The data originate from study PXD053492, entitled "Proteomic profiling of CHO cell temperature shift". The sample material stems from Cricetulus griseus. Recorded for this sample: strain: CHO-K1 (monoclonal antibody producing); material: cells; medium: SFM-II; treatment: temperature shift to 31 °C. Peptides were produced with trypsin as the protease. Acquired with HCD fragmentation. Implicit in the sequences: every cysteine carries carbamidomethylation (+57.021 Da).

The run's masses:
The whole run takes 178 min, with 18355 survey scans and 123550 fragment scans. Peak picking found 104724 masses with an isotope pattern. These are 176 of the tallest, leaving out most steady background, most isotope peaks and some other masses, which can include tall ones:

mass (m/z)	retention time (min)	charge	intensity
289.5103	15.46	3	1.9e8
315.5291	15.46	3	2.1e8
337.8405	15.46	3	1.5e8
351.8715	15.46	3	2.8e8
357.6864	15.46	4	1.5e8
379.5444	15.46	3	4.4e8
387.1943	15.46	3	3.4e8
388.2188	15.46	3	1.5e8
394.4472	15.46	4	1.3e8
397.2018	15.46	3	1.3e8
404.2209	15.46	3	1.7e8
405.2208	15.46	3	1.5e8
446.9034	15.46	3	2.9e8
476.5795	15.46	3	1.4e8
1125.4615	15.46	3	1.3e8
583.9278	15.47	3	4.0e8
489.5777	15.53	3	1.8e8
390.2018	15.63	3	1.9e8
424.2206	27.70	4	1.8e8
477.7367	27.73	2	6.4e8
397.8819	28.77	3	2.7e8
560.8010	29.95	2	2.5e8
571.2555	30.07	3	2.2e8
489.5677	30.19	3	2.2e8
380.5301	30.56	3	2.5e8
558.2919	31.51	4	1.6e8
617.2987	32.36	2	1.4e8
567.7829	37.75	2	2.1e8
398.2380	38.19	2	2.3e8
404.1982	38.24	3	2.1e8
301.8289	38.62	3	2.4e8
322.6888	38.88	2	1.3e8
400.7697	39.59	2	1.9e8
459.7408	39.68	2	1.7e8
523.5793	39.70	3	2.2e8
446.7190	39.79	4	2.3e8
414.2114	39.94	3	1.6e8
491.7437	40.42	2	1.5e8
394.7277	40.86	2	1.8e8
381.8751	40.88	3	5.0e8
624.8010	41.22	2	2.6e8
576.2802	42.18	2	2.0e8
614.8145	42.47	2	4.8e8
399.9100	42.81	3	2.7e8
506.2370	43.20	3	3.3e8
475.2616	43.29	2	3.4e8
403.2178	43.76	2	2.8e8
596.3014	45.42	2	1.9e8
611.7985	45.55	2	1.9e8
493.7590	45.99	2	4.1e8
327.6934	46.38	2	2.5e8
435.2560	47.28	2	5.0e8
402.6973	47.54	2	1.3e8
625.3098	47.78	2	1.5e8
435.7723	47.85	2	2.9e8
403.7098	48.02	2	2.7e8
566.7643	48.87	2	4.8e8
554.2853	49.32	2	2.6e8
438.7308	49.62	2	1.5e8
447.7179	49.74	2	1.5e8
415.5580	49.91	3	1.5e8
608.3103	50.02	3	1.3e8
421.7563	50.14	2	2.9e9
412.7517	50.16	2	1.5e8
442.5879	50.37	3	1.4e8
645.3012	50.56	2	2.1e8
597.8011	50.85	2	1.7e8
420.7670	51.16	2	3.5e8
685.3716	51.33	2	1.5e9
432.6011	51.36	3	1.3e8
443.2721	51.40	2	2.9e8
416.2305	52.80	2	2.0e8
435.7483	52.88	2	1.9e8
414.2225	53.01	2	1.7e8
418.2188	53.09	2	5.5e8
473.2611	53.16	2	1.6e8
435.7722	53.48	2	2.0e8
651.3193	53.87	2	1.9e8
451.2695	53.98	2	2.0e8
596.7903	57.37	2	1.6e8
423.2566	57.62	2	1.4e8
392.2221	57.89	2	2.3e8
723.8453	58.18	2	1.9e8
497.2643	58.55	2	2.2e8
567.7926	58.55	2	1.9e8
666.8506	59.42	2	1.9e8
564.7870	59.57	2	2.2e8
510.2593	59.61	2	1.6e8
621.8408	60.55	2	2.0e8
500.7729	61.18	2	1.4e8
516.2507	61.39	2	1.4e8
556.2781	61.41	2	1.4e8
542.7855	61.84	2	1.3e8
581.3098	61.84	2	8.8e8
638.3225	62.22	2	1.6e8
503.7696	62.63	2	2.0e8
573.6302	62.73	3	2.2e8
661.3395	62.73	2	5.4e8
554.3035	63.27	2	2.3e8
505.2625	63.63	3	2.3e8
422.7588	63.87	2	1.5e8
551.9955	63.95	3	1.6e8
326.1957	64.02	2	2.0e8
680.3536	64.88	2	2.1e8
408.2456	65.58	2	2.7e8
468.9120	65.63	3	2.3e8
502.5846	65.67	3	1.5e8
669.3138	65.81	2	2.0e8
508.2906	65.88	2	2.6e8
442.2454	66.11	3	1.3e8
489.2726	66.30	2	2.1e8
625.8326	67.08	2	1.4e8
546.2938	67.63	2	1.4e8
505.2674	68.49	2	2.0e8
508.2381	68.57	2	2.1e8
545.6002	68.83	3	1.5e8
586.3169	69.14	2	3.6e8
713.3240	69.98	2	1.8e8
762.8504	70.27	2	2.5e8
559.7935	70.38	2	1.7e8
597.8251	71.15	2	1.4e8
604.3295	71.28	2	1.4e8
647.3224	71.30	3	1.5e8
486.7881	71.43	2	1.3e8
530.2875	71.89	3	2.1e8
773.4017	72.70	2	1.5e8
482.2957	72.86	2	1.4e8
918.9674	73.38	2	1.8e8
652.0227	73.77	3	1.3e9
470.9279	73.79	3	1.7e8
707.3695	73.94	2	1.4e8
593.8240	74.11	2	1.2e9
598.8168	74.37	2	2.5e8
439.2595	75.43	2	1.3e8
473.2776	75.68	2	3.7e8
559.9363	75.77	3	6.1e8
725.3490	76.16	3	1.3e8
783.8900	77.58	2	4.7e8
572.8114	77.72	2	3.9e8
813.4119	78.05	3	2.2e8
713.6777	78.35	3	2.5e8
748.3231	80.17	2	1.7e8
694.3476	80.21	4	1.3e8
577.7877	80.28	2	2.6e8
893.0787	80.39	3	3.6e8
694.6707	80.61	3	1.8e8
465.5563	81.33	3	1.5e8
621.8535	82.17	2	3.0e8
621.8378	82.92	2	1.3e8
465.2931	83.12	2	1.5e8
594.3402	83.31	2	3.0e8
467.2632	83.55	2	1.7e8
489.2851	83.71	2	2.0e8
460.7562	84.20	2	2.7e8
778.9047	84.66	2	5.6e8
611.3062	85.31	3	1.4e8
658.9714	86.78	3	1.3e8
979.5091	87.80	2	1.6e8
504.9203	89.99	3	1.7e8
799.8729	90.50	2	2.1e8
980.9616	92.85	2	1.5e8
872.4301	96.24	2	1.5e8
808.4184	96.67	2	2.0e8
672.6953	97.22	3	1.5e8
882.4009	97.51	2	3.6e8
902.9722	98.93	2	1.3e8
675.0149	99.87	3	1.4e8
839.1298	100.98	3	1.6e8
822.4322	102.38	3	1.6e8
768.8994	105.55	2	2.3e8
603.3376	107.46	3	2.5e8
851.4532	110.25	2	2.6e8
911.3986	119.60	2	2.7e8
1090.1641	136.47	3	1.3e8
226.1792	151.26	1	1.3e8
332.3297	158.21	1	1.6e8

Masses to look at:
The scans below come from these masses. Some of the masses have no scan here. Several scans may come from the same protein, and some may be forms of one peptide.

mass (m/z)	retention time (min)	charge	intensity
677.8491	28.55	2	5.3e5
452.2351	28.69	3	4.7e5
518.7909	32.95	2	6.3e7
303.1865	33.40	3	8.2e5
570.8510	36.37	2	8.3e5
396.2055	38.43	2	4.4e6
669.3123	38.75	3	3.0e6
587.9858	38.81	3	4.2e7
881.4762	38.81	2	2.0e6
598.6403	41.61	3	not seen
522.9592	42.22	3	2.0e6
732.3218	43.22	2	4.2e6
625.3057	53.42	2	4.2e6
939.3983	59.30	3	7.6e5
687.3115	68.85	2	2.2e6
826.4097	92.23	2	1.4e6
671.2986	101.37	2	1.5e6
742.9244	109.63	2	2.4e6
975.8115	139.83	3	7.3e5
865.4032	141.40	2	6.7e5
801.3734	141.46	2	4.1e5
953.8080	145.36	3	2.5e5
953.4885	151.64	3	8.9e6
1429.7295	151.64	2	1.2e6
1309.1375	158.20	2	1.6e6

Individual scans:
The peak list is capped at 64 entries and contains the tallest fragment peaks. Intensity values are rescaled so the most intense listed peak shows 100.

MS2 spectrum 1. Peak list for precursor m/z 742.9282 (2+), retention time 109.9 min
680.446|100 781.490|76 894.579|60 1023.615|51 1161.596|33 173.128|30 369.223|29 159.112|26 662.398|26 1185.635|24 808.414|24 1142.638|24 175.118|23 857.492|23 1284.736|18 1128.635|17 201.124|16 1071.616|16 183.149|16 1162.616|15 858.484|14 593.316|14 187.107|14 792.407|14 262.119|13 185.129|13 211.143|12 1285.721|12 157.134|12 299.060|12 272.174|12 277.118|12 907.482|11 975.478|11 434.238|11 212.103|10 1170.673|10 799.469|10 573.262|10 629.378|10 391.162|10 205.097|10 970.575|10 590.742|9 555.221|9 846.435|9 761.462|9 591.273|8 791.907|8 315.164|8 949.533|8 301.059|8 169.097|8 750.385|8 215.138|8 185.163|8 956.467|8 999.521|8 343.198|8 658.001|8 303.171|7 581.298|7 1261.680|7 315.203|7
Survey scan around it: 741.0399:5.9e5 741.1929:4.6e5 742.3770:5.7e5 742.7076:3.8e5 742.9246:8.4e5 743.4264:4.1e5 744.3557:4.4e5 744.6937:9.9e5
Labelled peaks:
175.118: y1 +R
272.174: y2 +P
369.223: y3 +P
629.378: y5 +FL
857.492: y7 +EV
970.575: y8 +I
1071.616: y9 +T
1142.638: y10 +A
343.198: b4
212.103: b3-18
315.203: a4
Plausible peptides:
  ATGIATIEVFLPPR [secure]

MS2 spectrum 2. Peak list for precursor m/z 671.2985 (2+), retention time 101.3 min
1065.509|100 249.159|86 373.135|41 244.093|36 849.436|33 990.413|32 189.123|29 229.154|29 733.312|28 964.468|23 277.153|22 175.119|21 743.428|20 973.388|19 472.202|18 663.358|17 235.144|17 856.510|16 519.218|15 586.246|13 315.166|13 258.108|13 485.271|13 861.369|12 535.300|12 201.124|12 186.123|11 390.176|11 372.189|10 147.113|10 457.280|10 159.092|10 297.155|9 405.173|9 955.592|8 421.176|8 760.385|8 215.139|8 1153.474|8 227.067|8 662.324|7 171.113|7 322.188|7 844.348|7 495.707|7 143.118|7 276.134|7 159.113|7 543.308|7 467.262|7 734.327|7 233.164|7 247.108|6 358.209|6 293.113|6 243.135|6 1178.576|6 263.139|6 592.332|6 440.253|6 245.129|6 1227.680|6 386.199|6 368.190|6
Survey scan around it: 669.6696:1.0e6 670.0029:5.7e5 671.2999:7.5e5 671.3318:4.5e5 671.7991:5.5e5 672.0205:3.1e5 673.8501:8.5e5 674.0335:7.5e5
Labelled peaks:
189.123: y2 +VA
244.093: b2 +DQ
373.135: b3 +E
472.202: b4 +V
586.246: b5 +N
733.312: b6 +F
861.369: b7 +Q
990.413: b8 +E
1153.474: b9 +Y
171.113: y2-18
227.067: b2-17
844.348: b7-17
973.388: b8-17
390.176: NFQ internal
405.173: FQE internal
519.218: NFQE internal
Plausible peptides:
  DQEVNFQEYVA [secure]

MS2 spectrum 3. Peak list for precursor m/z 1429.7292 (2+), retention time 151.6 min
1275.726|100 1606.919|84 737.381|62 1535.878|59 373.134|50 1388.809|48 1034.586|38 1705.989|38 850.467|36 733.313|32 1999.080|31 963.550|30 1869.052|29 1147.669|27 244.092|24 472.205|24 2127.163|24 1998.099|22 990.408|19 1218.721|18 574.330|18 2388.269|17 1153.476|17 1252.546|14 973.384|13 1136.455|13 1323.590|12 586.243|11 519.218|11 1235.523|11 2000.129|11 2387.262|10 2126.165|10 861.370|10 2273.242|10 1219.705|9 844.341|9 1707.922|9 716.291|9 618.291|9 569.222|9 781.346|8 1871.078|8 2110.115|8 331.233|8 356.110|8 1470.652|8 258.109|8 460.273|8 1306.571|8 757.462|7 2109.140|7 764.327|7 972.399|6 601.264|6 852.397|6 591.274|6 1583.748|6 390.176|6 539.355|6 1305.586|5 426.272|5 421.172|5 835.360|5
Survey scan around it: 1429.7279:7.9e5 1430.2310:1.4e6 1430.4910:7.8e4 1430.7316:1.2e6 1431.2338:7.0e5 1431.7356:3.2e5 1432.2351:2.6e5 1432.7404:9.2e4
Relative to scan 2, the neutral mass is about 1516.86 Da heavier. The peaks in common include that scan's b2, b3, b4, b5, b6, b7, b8 and b9. Shifted by that mass: scan 2's y2 to 1705.989 (y16 here).
Labelled peaks:
331.233: y3 +ALK
460.273: y4 +E
737.381: y6 +YN
850.467: y7 +I
963.550: y8 +L
1034.586: y9 +A
1147.669: y10 +L
1218.721: y11 +A
1275.726: y12 +G
1388.809: y13 +L
1535.878: y14 +F
1606.919: y15 +A
1705.989: y16 +V
1869.052: y17 +Y
1998.099: y18 +E
2126.165: y19 +Q
2273.242: y20 +F
2387.262: y21 +N
244.092: b2 +DQ
373.134: b3 +E
472.205: b4 +V
586.243: b5 +N
733.313: b6 +F
861.370: b7 +Q
990.408: b8 +E
1153.476: b9 +Y
1252.546: b10 +V
1323.590: b11 +A
1470.652: b12 +F
1583.748: b13 +L
2109.140: y19-17
356.110: b3-17
569.222: b5-17
716.291: b6-17
844.341: b7-17
972.399: b8-18
973.384: b8-17
1136.455: b9-17
1235.523: b10-17
1305.586: b11-18
1306.571: b11-17
258.109: QE internal
390.176: NFQ internal
421.172: QEY internal
519.218: NFQE internal
2127.163: y19 iso1
2388.269: y21 iso1
Plausible peptides:
  DQEVNFQEYVAFLGALALIYNEALK [secure]

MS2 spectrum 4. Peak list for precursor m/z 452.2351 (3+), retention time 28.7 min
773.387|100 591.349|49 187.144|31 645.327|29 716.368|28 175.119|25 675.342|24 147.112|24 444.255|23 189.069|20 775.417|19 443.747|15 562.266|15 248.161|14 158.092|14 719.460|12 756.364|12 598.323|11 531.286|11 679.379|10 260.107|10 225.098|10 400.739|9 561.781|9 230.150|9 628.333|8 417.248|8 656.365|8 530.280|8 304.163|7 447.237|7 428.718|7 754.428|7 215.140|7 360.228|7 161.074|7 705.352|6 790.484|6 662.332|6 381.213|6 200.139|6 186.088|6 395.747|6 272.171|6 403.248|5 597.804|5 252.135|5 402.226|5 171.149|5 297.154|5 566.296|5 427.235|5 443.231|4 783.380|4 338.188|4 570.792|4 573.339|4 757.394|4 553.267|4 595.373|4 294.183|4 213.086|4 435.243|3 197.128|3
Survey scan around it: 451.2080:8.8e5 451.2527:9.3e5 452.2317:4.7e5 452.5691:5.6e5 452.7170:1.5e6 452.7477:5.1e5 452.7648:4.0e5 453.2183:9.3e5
Labelled peaks:
147.112: y1 +K
360.228: y3 +NV
598.323: y5 +TH
754.428: y7 +GV
570.792: y10(2+) +EEQ
215.140: b2 +TL
679.379: y6-18
561.781: y10-18(2+)
562.266: y10-17(2+)
197.128: b2-18
187.144: a2
Plausible peptides:
  TLEEQGVTHNVK [probable]

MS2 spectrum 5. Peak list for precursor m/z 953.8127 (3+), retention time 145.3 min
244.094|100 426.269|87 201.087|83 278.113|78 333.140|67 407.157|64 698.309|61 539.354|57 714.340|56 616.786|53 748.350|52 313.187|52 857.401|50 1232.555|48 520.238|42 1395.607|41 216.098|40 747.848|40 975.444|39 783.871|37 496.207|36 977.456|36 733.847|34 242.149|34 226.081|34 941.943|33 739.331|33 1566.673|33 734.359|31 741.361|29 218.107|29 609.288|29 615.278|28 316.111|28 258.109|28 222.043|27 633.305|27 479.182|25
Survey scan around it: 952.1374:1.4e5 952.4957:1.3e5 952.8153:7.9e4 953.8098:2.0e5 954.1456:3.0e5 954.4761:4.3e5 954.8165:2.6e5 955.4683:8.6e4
Labelled peaks:
333.140: y3 +NEA
496.207: y4 +Y
609.288: y5 +I
615.278: b5
714.340: b6 +V
975.444: b8 +NF
1232.555: b10 +QE
616.786: b10(2+)
1395.607: b11 +Y
698.309: b11(2+)
747.848: b12(2+) +V
941.943: b16(2+)
977.456: b17(2+) +A
201.087: y2-18
316.111: y3-17
479.182: y4-17
739.331: b12-17(2+)
216.098: DQ-28 internal
242.149: LGA internal
244.094: DQ internal
258.109: QE internal
278.113: YN internal
313.187: GALA internal
407.157: YNE internal
520.238: QEYV internal
748.350: b12(2+) iso1
Plausible peptides:
  NKDQEVNFQEYVAFLGALALIYNEA [probable]

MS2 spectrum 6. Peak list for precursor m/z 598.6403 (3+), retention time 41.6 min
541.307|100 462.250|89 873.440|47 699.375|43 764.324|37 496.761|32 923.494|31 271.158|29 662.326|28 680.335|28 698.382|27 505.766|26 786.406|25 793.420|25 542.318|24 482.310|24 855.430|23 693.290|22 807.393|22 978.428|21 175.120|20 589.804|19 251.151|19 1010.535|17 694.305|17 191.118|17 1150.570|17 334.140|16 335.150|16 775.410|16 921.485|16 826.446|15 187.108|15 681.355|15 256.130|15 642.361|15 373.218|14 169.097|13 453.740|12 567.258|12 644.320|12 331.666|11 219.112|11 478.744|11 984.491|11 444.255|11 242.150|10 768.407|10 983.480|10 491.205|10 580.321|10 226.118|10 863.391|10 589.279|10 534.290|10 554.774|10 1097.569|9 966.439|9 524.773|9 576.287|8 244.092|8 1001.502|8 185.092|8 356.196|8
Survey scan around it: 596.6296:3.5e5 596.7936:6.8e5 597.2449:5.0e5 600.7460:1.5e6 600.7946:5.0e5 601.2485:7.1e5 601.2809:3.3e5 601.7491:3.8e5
Labelled peaks:
175.120: y1 +R
373.218: y3 +PT
444.255: y4 +A
541.307: y5 +P
271.158: y5(2+)
642.361: y6 +T
699.375: y7 +G
786.406: y8 +S
873.440: y9 +S
1001.502: y10 +Q
251.151: b2 +LH
680.335: b7
793.420: b8 +L
921.485: b9 +Q
356.196: y3-17
768.407: y8-18
855.430: y9-18
983.480: y10-18
1097.569: y11-17
662.326: b7-18
331.666: b7-18(2+)
775.410: b8-18
169.097: PA internal
185.092: PS internal
242.150: LQ internal
256.130: GTP internal
984.491: y10-18 iso1
Plausible peptides:
  LHGPSTSLQSSGTPAPTR [secure]

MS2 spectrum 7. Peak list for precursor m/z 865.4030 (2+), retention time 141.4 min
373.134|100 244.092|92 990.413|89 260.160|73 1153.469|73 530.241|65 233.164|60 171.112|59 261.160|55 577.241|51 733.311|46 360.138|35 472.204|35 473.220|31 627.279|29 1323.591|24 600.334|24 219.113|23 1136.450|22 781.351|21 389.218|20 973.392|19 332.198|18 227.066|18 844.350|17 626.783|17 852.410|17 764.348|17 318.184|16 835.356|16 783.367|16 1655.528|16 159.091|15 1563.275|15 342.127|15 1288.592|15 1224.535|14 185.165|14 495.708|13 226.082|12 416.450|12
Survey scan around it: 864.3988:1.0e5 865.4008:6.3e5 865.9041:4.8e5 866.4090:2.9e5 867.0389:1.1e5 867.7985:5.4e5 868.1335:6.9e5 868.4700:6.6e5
Relative to scan 2, this peptide measures about 388.21 Da heavier. The peaks in common include that scan's b2, b3, b4, b6, b8 and b9.
Labelled peaks:
260.160: y3 +LGA
244.092: b2 +DQ
373.134: b3 +E
472.204: b4 +V
733.311: b6 +NF
990.413: b8 +QE
1153.469: b9 +Y
1323.591: b11 +VA
389.218: y4-18
226.082: b2-18
227.066: b2-17
844.350: b7-17
973.392: b8-17
1136.450: b9-17
171.112: VA internal
219.113: AF internal
233.164: FL-28 internal
261.160: FL internal
332.198: AFL internal
Plausible peptides:
  DQEVNFQEYVAFLGA [secure]

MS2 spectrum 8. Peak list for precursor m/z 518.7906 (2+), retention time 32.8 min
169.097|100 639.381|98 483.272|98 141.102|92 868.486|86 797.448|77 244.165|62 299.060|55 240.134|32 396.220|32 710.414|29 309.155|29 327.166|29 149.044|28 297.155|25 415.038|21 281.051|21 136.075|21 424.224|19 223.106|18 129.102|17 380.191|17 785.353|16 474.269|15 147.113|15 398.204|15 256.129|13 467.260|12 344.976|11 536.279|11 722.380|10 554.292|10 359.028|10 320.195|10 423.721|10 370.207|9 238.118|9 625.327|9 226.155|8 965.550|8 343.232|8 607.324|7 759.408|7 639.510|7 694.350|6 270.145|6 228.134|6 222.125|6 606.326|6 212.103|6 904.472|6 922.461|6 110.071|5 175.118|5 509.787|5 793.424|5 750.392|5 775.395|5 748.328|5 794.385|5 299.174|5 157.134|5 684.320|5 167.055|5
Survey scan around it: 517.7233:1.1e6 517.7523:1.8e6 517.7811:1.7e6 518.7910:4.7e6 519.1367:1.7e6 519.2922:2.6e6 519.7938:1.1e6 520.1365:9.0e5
Labelled peaks:
147.113: y1 +K
244.165: y2 +P
343.232: y3 +V
639.381: y6 +PAQ
320.195: y6(2+)
710.414: y7 +A
797.448: y8 +S
868.486: y9 +A
965.550: y10 +P
483.272: y10(2+)
169.097: b2 +AP
240.134: b3 +A
327.166: b4 +S
398.204: b5 +A
694.350: b8 +PAQ
793.424: b9 +V
129.102: y1-18
226.155: y2-18
474.269: y10-18(2+)
222.125: b3-18
309.155: b4-18
380.191: b5-18
141.102: a2
370.207: a5
509.787: prec-18(2+)
228.134: QV internal
238.118: PAS-18 internal
256.129: PAS internal
297.155: PAQ internal
396.220: PAQV internal
Plausible peptides:
  APASAPAQVPK [secure]

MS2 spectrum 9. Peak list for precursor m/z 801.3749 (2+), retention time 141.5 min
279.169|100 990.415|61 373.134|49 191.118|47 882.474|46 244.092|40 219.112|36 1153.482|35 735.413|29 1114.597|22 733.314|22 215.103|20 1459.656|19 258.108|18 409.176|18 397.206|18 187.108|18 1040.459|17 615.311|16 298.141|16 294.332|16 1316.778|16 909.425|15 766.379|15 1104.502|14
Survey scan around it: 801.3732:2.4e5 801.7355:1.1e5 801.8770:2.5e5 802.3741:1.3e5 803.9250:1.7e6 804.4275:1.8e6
Compared with scan 7, this peptide measures about 128.06 Da lighter. The peaks in common include that scan's b2, b3, b6, b8 and b9.
Labelled peaks:
279.169: y2 +FL
244.092: b2 +DQ
373.134: b3 +E
733.314: b6 +VNF
990.415: b8 +QE
1153.482: b9 +Y
191.118: AF-28 internal
219.112: AF internal
258.108: QE internal
Plausible peptides:
  DQEVNFQEYVAFL [secure]

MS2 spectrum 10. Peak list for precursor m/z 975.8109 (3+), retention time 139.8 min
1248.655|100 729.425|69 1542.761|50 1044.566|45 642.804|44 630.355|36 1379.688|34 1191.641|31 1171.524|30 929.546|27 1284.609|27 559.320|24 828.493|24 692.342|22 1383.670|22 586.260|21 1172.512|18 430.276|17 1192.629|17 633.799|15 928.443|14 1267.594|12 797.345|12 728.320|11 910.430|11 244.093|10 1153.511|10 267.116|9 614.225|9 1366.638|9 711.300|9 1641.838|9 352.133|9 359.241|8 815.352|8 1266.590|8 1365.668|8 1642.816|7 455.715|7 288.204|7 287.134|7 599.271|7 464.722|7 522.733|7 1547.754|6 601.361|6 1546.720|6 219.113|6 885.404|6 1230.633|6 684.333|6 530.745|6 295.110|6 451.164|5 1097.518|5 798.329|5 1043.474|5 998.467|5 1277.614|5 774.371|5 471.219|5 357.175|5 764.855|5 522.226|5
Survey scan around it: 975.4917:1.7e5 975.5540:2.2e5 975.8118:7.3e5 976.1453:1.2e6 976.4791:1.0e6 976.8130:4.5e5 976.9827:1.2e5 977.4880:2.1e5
Labelled peaks:
288.204: y2 +LR
359.241: y3 +A
430.276: y4 +A
559.320: y5 +E
630.355: y6 +A
729.425: y7 +V
828.493: y8 +V
929.546: y9 +T
1044.566: y10 +D
1191.641: y11 +F
1248.655: y12 +G
1379.688: y13 +M
1542.761: y14 +Y
1641.838: y15 +V
287.134: b3 +QAS
471.219: b5 +PS
599.271: b6 +Q
728.320: b7 +E
815.352: b8 +S
928.443: b9 +I
1043.474: b10 +D
1171.524: b11 +Q
1284.609: b12 +L
1383.670: b13 +V
1546.720: b14 +Y
1230.633: y12-18
711.300: b7-17
797.345: b8-18
798.329: b8-17
910.430: b9-18
1153.511: b11-18
1266.590: b12-18
1267.594: b12-17
1365.668: b13-18
1366.638: b13-17
244.093: DQ internal
267.116: YM-28 internal
295.110: YM internal
352.133: YMG internal
357.175: IDQ internal
451.164: MGFD internal
Plausible peptides:
  QASPSQESIDQLVYMGFDTVVAEAALR [secure]

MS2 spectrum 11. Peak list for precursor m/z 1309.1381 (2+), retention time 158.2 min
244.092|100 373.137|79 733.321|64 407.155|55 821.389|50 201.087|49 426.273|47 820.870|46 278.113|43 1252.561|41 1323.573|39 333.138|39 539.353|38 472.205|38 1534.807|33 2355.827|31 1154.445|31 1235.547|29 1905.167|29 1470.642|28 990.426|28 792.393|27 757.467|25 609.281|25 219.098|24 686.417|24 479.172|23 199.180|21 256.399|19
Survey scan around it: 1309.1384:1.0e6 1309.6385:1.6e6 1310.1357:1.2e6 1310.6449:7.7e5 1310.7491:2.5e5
Compared with scan 3, this peptide measures about 241.18 Da lighter. The peaks in common include scan 3's b2, b3, b4, b6, b8, b10, b11 and b12. Moved by the same mass: scan 3's y4 to 219.098 (y2 here), y7 to 609.281 (y5 here).
Labelled peaks:
219.098: y2 +EA
333.138: y3 +N
609.281: y5 +IY
244.092: b2 +DQ
373.137: b3 +E
472.205: b4 +V
733.321: b6 +NF
990.426: b8 +QE
1252.561: b10 +YV
1323.573: b11 +A
1470.642: b12 +F
201.087: y2-18
479.172: y4-17
278.113: YN internal
407.155: YNE internal
Plausible peptides:
  DQEVNFQEYVAFLGALALIYNEA [secure]

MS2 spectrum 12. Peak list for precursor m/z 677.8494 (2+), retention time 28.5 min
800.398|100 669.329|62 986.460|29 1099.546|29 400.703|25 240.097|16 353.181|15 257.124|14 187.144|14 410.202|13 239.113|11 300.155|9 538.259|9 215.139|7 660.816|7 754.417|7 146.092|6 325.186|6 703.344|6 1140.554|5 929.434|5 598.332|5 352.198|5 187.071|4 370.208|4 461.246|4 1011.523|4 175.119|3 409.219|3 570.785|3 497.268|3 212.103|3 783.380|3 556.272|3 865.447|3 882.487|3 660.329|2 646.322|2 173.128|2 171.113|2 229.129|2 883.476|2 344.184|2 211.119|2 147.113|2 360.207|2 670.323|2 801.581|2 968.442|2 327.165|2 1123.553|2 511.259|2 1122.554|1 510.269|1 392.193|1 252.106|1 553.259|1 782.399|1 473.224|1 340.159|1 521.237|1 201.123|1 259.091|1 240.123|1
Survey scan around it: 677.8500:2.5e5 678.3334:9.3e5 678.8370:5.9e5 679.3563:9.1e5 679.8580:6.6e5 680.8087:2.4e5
Same neutral mass as scan 4, at another charge and at about the same time. The peaks in common include that scan's b2, y1, y5, y7 and y10(2+).
Labelled peaks:
147.113: y1 +K
598.332: y5
754.417: y7 +GV
882.487: y8 +Q
1011.523: y9 +E
1140.554: y10 +E
570.785: y10(2+)
215.139: b2 +TL
344.184: b3 +E
473.224: b4 +E
865.447: y8-17
1122.554: y10-18
187.144: a2
1123.553: y10-18 iso1
Plausible peptides:
  TLEEQGVTHNVK [secure]

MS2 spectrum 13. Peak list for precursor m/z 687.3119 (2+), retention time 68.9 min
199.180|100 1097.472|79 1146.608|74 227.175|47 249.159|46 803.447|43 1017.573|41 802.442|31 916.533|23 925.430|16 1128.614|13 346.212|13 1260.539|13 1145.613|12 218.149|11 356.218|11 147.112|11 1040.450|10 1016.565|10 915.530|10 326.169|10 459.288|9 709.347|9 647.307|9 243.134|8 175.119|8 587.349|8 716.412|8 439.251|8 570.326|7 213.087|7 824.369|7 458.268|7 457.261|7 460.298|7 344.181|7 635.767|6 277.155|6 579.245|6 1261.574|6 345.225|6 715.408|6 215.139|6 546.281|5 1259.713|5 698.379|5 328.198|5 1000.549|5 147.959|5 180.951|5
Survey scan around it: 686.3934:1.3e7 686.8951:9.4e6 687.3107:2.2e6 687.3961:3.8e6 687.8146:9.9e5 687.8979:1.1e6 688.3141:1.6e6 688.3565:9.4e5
Labelled peaks:
175.119: y1 +R
546.281: y4 +LEE
709.347: y5 +Y
824.369: y6 +D
925.430: y7 +T
1040.450: y8 +D
1097.472: y9 +G
1260.539: y10 +Y
277.155: b2 +LY
249.159: a2
Plausible peptides:
  LYGDTDYLEER [secure]
Looks chimeric with: IIETLSQQLQAK, 2+, precursor 686.39. Ions: y1 147.112, y2 218.149, b2 227.175, b3 356.218, b4 457.261, y4 459.288, y5 587.349, y6 715.408, y7 802.442, y9 1016.565, y10 1145.613

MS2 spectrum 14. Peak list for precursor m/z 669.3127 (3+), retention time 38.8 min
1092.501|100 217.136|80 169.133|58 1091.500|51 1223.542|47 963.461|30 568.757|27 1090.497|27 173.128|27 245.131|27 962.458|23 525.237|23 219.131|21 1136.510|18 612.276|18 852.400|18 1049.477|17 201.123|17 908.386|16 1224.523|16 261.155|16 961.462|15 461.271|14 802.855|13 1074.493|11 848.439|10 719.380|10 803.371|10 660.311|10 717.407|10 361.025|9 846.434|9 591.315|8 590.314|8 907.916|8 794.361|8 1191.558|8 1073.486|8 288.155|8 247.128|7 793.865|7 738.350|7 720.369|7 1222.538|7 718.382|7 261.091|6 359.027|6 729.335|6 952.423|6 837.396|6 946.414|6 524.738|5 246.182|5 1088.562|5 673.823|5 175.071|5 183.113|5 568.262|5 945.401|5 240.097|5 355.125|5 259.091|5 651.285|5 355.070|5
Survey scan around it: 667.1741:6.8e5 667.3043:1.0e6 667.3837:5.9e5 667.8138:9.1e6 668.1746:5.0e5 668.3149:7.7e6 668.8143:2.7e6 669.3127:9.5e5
Labelled peaks:
717.407: y6
1088.562: y9 +QNE
673.823: y11(2+) +EE
738.350: y12(2+) +E
802.855: y13(2+) +E
852.400: y14(2+) +V
175.071: b2 +SS
729.335: y12-18(2+)
793.865: y13-18(2+)
794.361: y13-17(2+)
907.916: y15-17(2+)
Plausible peptides:
  SSQVEEEEQNEAELKEK [probable]
Looks chimeric with: IMEDQQESLNK, 2+, precursor 667.81. Ions: b2 245.131, y2 261.155, y4 461.271, y5 590.314, y7 846.434, y8 961.462, y9 1090.497

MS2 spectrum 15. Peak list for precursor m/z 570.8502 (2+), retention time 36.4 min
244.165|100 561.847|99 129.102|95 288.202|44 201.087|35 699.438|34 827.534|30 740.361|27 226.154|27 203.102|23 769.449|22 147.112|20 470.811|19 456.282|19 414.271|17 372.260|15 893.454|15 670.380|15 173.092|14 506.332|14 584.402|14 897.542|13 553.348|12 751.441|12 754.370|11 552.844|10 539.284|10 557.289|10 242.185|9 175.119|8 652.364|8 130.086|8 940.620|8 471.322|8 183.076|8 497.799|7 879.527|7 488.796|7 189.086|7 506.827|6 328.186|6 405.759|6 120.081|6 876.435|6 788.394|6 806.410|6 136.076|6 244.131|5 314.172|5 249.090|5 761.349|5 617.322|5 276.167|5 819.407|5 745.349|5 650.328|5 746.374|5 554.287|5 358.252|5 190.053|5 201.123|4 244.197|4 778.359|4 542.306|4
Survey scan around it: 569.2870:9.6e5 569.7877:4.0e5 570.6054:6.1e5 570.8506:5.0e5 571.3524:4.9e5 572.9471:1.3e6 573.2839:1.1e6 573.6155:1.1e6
Labelled peaks:
147.112: y1 +K
244.165: y2 +P
372.260: y3 +K
471.322: y4 +V
584.402: y5 +L
699.438: y6 +D
827.534: y7 +K
414.271: y7(2+)
940.620: y8 +I
470.811: y8(2+)
506.332: y9(2+) +A
201.087: b2 +EA
314.172: b3 +I
557.289: b5 +KD
670.380: b6 +L
769.449: b7 +V
897.542: b8 +K
497.799: b9(2+) +P
129.102: y1-18
130.086: y1-17
226.154: y2-18
405.759: y7-17(2+)
183.076: b2-18
539.284: b5-18
652.364: b6-18
751.441: b7-18
879.527: b8-18
488.796: b9-18(2+)
173.092: a2
561.847: prec-18(2+)
242.185: IK internal
244.131: KD internal
328.186: DLV internal
456.282: KDLV internal
Plausible peptides:
  EAIKDLVKPK [uncertain]
  EAIKDIVKPK [uncertain]
Leucine and isoleucine cannot be told apart here.

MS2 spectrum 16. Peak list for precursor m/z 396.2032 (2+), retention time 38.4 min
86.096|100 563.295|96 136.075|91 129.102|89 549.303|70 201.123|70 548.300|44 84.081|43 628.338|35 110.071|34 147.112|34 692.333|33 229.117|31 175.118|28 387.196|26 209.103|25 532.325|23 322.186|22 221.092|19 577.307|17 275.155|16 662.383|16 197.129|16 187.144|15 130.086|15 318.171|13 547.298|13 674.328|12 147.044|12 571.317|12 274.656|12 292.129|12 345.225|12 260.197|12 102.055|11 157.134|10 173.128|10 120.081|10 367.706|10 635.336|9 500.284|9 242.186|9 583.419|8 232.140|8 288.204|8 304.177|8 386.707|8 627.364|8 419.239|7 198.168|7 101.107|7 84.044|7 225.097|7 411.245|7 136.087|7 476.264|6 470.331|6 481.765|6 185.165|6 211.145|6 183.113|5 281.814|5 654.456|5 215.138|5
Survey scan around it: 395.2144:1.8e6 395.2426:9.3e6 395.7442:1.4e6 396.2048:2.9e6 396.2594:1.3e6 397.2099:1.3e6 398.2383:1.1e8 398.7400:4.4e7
Labelled peaks:
175.118: y1 +R
232.140: y2 +G
345.225: y3 +L
476.264: y4 +M
563.295: y5 +S
692.333: y6 +E
229.117: b2 +VE
674.328: y6-18
201.123: a2
84.044: imm E-18
86.096: imm L/I
102.055: imm E
Plausible peptides:
  VESMLGR [probable]

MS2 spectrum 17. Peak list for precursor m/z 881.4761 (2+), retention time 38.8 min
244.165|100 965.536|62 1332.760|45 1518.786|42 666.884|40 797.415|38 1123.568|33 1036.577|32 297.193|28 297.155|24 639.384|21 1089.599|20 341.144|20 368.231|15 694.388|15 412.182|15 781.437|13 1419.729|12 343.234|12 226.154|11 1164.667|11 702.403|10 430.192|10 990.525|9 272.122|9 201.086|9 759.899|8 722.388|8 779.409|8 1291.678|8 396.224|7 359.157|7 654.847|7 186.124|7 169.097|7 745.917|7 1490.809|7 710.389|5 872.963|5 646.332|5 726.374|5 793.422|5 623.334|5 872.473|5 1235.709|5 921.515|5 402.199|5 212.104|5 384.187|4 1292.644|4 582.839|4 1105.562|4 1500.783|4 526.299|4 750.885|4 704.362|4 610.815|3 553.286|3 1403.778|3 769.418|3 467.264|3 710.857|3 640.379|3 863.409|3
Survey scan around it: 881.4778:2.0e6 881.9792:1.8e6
Relative to scan 8, this peptide measures about 725.37 Da heavier. The peaks in common include scan 8's y2, y3, y6 and y10. Moved by the same mass: scan 8's b5 to 1123.568 (b13 here), b8 to 1419.729 (b16 here), b9 to 1518.786 (b17 here).
Labelled peaks:
244.165: y2 +PK
343.234: y3 +V
639.384: y6 +PAQ
965.536: y10
1036.577: y11 +A
1164.667: y12 +K
582.839: y12(2+)
1235.709: y13 +A
1332.760: y14 +P
666.884: y14(2+)
1403.778: y15 +A
702.403: y15(2+)
1490.809: y16 +S
745.917: y16(2+)
781.437: y17(2+) +A
201.086: b2 +AE
272.122: b3 +A
359.157: b4 +S
430.192: b5 +A
726.374: b8 +PAK
797.415: b9 +A
1123.568: b13
610.815: b14(2+) +P
1291.678: b15 +A
646.332: b15(2+)
1419.729: b16 +Q
1518.786: b17 +V
759.899: b17(2+)
226.154: y2-18
341.144: b4-18
412.182: b5-18
779.409: b9-18
1105.562: b13-18
553.286: b13-18(2+)
1500.783: b17-18
750.885: b17-18(2+)
402.199: a5
769.418: a9
872.473: prec-18(2+)
872.963: prec-17(2+)
169.097: AP internal
297.155: PAQ internal
297.193: PAK internal
368.231: APAK internal
396.224: PAQV internal
Plausible peptides:
  AEASAPAKAPASAPAQVPK [secure]

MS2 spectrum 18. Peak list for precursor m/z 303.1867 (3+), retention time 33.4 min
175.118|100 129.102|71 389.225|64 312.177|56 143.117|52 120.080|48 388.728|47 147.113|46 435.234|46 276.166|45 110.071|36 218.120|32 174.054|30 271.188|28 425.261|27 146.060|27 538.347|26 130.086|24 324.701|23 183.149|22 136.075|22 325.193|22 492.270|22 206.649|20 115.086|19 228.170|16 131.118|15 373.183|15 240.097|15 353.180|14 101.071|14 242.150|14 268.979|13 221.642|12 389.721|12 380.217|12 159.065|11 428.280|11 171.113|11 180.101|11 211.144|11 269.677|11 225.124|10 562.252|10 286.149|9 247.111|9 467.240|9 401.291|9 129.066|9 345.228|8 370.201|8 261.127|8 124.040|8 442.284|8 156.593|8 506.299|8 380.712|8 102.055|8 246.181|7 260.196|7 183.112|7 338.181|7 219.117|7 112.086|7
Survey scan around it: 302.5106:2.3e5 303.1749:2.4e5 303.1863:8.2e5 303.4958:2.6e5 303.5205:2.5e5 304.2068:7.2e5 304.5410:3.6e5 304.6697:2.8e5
Labelled peaks:
175.118: y1 +R
312.177: y2 +H
156.593: y2(2+)
425.261: y3 +L
538.347: y4 +L
269.677: y4(2+)
242.150: b2 +LQ
370.201: b3 +Q
325.193: y5-17(2+)
389.225: y6-17(2+)
225.124: b2-17
353.180: b3-17
101.071: imm Q
110.071: imm H
112.086: imm R-17
Plausible peptides:
  LQQLLHR [secure]

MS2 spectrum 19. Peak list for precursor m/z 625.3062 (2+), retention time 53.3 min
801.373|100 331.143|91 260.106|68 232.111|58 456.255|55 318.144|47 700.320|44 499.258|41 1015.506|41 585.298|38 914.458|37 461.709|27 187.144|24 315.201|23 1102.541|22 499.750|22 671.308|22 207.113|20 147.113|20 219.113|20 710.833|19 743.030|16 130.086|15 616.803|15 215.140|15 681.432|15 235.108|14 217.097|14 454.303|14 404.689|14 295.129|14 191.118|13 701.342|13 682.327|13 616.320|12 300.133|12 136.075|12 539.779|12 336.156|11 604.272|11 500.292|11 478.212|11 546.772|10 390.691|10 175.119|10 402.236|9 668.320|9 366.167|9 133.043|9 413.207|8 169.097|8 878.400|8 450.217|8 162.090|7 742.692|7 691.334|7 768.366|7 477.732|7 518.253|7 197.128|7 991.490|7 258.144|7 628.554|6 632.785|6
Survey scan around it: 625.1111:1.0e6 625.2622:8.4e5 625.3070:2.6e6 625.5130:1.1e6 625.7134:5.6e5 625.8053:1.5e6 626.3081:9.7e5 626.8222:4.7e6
Labelled peaks:
175.119: y1 +R
456.255: y4 +PSP
585.298: y5 +E
700.320: y6 +D
801.373: y7 +T
914.458: y8 +L
1015.506: y9 +T
1102.541: y10 +S
235.108: b2 +FS
336.156: b3 +T
217.097: b2-18
318.144: b3-18
207.113: a2
187.144: TL-28 internal
197.128: TL-18 internal
215.140: TL internal
Plausible peptides:
  FSTLTDEPSPR [secure]

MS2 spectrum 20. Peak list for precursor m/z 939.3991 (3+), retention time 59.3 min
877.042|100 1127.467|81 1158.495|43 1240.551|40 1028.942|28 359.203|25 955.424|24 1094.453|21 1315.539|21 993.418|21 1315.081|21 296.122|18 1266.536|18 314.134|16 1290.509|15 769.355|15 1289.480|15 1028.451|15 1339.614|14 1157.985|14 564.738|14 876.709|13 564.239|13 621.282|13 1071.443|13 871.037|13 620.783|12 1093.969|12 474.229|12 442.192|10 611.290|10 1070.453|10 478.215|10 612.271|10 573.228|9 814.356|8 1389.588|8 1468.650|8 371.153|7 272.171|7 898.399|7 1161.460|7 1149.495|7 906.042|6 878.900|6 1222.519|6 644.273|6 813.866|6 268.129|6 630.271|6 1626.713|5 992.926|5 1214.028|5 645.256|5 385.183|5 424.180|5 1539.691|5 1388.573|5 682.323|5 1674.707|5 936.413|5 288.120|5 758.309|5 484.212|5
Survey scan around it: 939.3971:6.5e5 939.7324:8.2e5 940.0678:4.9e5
Labelled peaks:
272.171: y2 +PR
359.203: y3 +S
474.229: y4 +D
611.290: y5 +H
682.323: y6 +A
769.355: y7 +S
385.183: y7(2+)
898.399: y8 +E
955.424: y9 +G
478.215: y9(2+)
1070.453: y10 +D
1127.467: y11 +G
564.239: y11(2+)
1240.551: y12 +I
620.783: y12(2+)
1339.614: y13 +V
1468.650: y14 +E
1539.691: y15 +A
1626.713: y16 +S
813.866: y16(2+)
992.926: y19(2+) +NDE
1028.451: y20(2+) +A
1093.969: y21(2+) +M
1157.985: y23(2+) +GA
1222.519: y24(2+) +E
876.709: y26(3+) +PS
630.271: b7
1149.495: y23-17(2+)
268.129: b3-18
612.271: b7-18
288.120: ESA internal
296.122: PSE-18 internal
314.134: PSE internal
371.153: PSEG internal
442.192: PSEGA internal
573.228: PSEGAM internal
564.738: y11(2+) iso1
621.282: y12(2+) iso1
Plausible peptides:
  TSPSEGAMANDESAEVIGDGESAHDSPR [secure]

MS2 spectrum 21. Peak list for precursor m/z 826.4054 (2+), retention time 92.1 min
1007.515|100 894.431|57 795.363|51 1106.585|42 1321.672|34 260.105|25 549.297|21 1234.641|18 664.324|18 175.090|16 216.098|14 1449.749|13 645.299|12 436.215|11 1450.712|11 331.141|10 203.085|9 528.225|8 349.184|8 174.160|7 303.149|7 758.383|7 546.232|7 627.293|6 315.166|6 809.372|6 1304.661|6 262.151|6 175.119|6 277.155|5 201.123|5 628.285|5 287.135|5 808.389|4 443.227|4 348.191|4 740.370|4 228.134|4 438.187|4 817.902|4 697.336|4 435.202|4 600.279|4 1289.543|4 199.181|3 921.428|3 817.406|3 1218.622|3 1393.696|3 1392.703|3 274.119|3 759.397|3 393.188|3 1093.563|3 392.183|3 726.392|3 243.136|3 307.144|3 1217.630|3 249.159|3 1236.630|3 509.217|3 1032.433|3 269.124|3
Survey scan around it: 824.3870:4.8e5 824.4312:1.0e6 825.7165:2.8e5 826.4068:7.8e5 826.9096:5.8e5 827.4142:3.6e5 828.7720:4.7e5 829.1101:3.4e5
Labelled peaks:
175.119: y1 +R
262.151: y2 +S
349.184: y3 +S
436.215: y4 +S
549.297: y5 +L
664.324: y6 +D
795.363: y7 +M
894.431: y8 +V
1007.515: y9 +L
1106.585: y10 +V
1234.641: y11 +Q
1321.672: y12 +S
1392.703: y13 +A
203.085: b2 +AM
260.105: b3 +G
331.141: b4 +A
546.232: b6 +SQ
645.299: b7 +V
758.383: b8 +L
528.225: b6-18
627.293: b7-18
740.370: b8-18
175.090: a2
303.149: a4
817.406: prec-18(2+)
817.902: prec-17(2+)
201.123: LS internal
216.098: SQ internal
228.134: QV internal
269.124: ASQ-18 internal
287.135: ASQ internal
315.166: SQV internal
1393.696: y13 iso1
Plausible peptides:
  AMGASQVLVMDLSSSR [secure]

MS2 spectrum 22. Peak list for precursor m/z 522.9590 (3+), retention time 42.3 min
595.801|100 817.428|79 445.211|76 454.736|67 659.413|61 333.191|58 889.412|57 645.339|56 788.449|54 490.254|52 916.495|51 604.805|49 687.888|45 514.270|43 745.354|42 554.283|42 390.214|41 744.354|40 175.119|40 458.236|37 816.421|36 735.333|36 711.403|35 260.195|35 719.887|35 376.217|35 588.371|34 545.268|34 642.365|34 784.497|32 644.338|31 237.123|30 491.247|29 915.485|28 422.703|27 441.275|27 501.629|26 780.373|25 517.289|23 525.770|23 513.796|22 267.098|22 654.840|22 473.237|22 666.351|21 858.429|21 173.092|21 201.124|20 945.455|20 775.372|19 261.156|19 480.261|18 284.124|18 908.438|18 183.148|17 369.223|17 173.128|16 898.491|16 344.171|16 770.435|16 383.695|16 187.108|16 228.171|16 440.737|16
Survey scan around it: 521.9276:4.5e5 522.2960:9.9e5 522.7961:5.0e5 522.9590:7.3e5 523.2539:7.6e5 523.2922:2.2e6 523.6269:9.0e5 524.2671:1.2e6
Labelled peaks:
260.195: y2 +IK
588.371: y6
659.413: y7 +A
788.449: y8 +E
719.887: y14(2+)
480.261: y14(3+)
642.365: b6
390.214: b7(2+) +H
454.736: b8(2+) +E
490.254: b9(2+) +A
525.770: b10(2+) +A
554.283: b11(2+) +G
604.805: b12(2+) +T
770.435: y8-18
687.888: y14-64(2+)
595.801: b12-18(2+)
645.339: b13-18(2+)
501.629: prec-64(3+)
517.289: prec-17(3+)
514.270: PM[Oxidation]VLG internal
Plausible peptides:
  KPM[Oxidation]VLGHEAAGTVIK [secure]
Looks chimeric with: KVATPVDWK, 2+, precursor 522.30. Ions: b2 228.171, y2 333.191, y5 644.338, b7 711.403, y7 816.421, y8 915.485

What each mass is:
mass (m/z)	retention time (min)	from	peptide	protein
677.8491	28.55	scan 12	TLEEQGVTHNVK	Nub1
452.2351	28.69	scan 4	TLEEQGVTHNVK	Nub1
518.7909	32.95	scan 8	APASAPAQVPK	Large ribosomal subunit protein eL29 (A0A061I857)
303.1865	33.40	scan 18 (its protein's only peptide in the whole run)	LQQLLHR	Kelch domain-containing protein 3 (A0A061IPQ6) (rests on one peptide)
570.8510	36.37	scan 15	EAIKDLVKPK (I or L uncertain)	Large ribosomal subunit protein eL29 (A0A061I857)
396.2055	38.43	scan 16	VESMLGR	Sord
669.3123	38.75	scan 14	SSQVEEEEQNEAELKEK	Nub1
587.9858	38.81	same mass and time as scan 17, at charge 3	AEASAPAKAPASAPAQVPK	Large ribosomal subunit protein eL29 (A0A061I857)
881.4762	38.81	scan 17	AEASAPAKAPASAPAQVPK	Large ribosomal subunit protein eL29 (A0A061I857)
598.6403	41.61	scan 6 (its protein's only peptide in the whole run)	LHGPSTSLQSSGTPAPTR	Eml3 (rests on one peptide)
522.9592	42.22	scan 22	KPM[Oxidation]VLGHEAAGTVIK	Sord
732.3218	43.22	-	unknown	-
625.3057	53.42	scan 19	FSTLTDEPSPR	Gapvd1
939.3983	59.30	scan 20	TSPSEGAMANDESAEVIGDGESAHDSPR	Gapvd1
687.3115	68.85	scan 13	LYGDTDYLEER	Ctps1
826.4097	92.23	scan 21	AMGASQVLVMDLSSSR	Sord
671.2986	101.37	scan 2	DQEVNFQEYVA	Protein S100-A4 (A0A061IQJ9)
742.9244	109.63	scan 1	ATGIATIEVFLPPR	Nub1
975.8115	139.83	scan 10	QASPSQESIDQLVYMGFDTVVAEAALR	Nub1
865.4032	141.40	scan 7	DQEVNFQEYVAFLGA	Protein S100-A4 (A0A061IQJ9)
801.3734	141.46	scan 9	DQEVNFQEYVAFL	Protein S100-A4 (A0A061IQJ9)
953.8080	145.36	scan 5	NKDQEVNFQEYVAFLGALALIYNEA	Protein S100-A4 (A0A061IQJ9)
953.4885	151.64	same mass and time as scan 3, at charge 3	DQEVNFQEYVAFLGALALIYNEALK	Protein S100-A4 (A0A061IQJ9)
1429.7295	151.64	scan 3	DQEVNFQEYVAFLGALALIYNEALK	Protein S100-A4 (A0A061IQJ9)
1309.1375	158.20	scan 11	DQEVNFQEYVAFLGALALIYNEA	Protein S100-A4 (A0A061IQJ9)

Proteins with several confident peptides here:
- Scans 1, 4, 10, 12 and 14: 4 peptides of NEDD8 ultimate buster 1 (Nub1, A0A8C2MF37). These scans cover residues 103-116, 165-176, 192-208 and 508-534 of its 636 residues.
- Scans 2, 3, 5, 7, 9 and 11: 6 peptides of Protein S100-A4 (H671_1g1493, A0A061IQJ9). These scans cover residues 222-248 of its 248 residues.
- Scans 8, 15 and 17: 3 peptides of Large ribosomal subunit protein eL29 (H671_4g12093, A0A061I857). These scans cover residues 514-523 and 573-591 of its 600 residues.
- Scans 16, 21 and 22: 3 peptides of Sorbitol dehydrogenase (Sord, G3H0S4). These scans cover residues 64-78, 194-209 and 236-242 of its 357 residues.
- Scans 19 and 20: 2 peptides of GTPase-activating protein and VPS9 domain-containing protein 1 (Gapvd1, A0A8C2QG51). These scans cover residues 1036-1046 and 1068-1095 of its 1485 residues.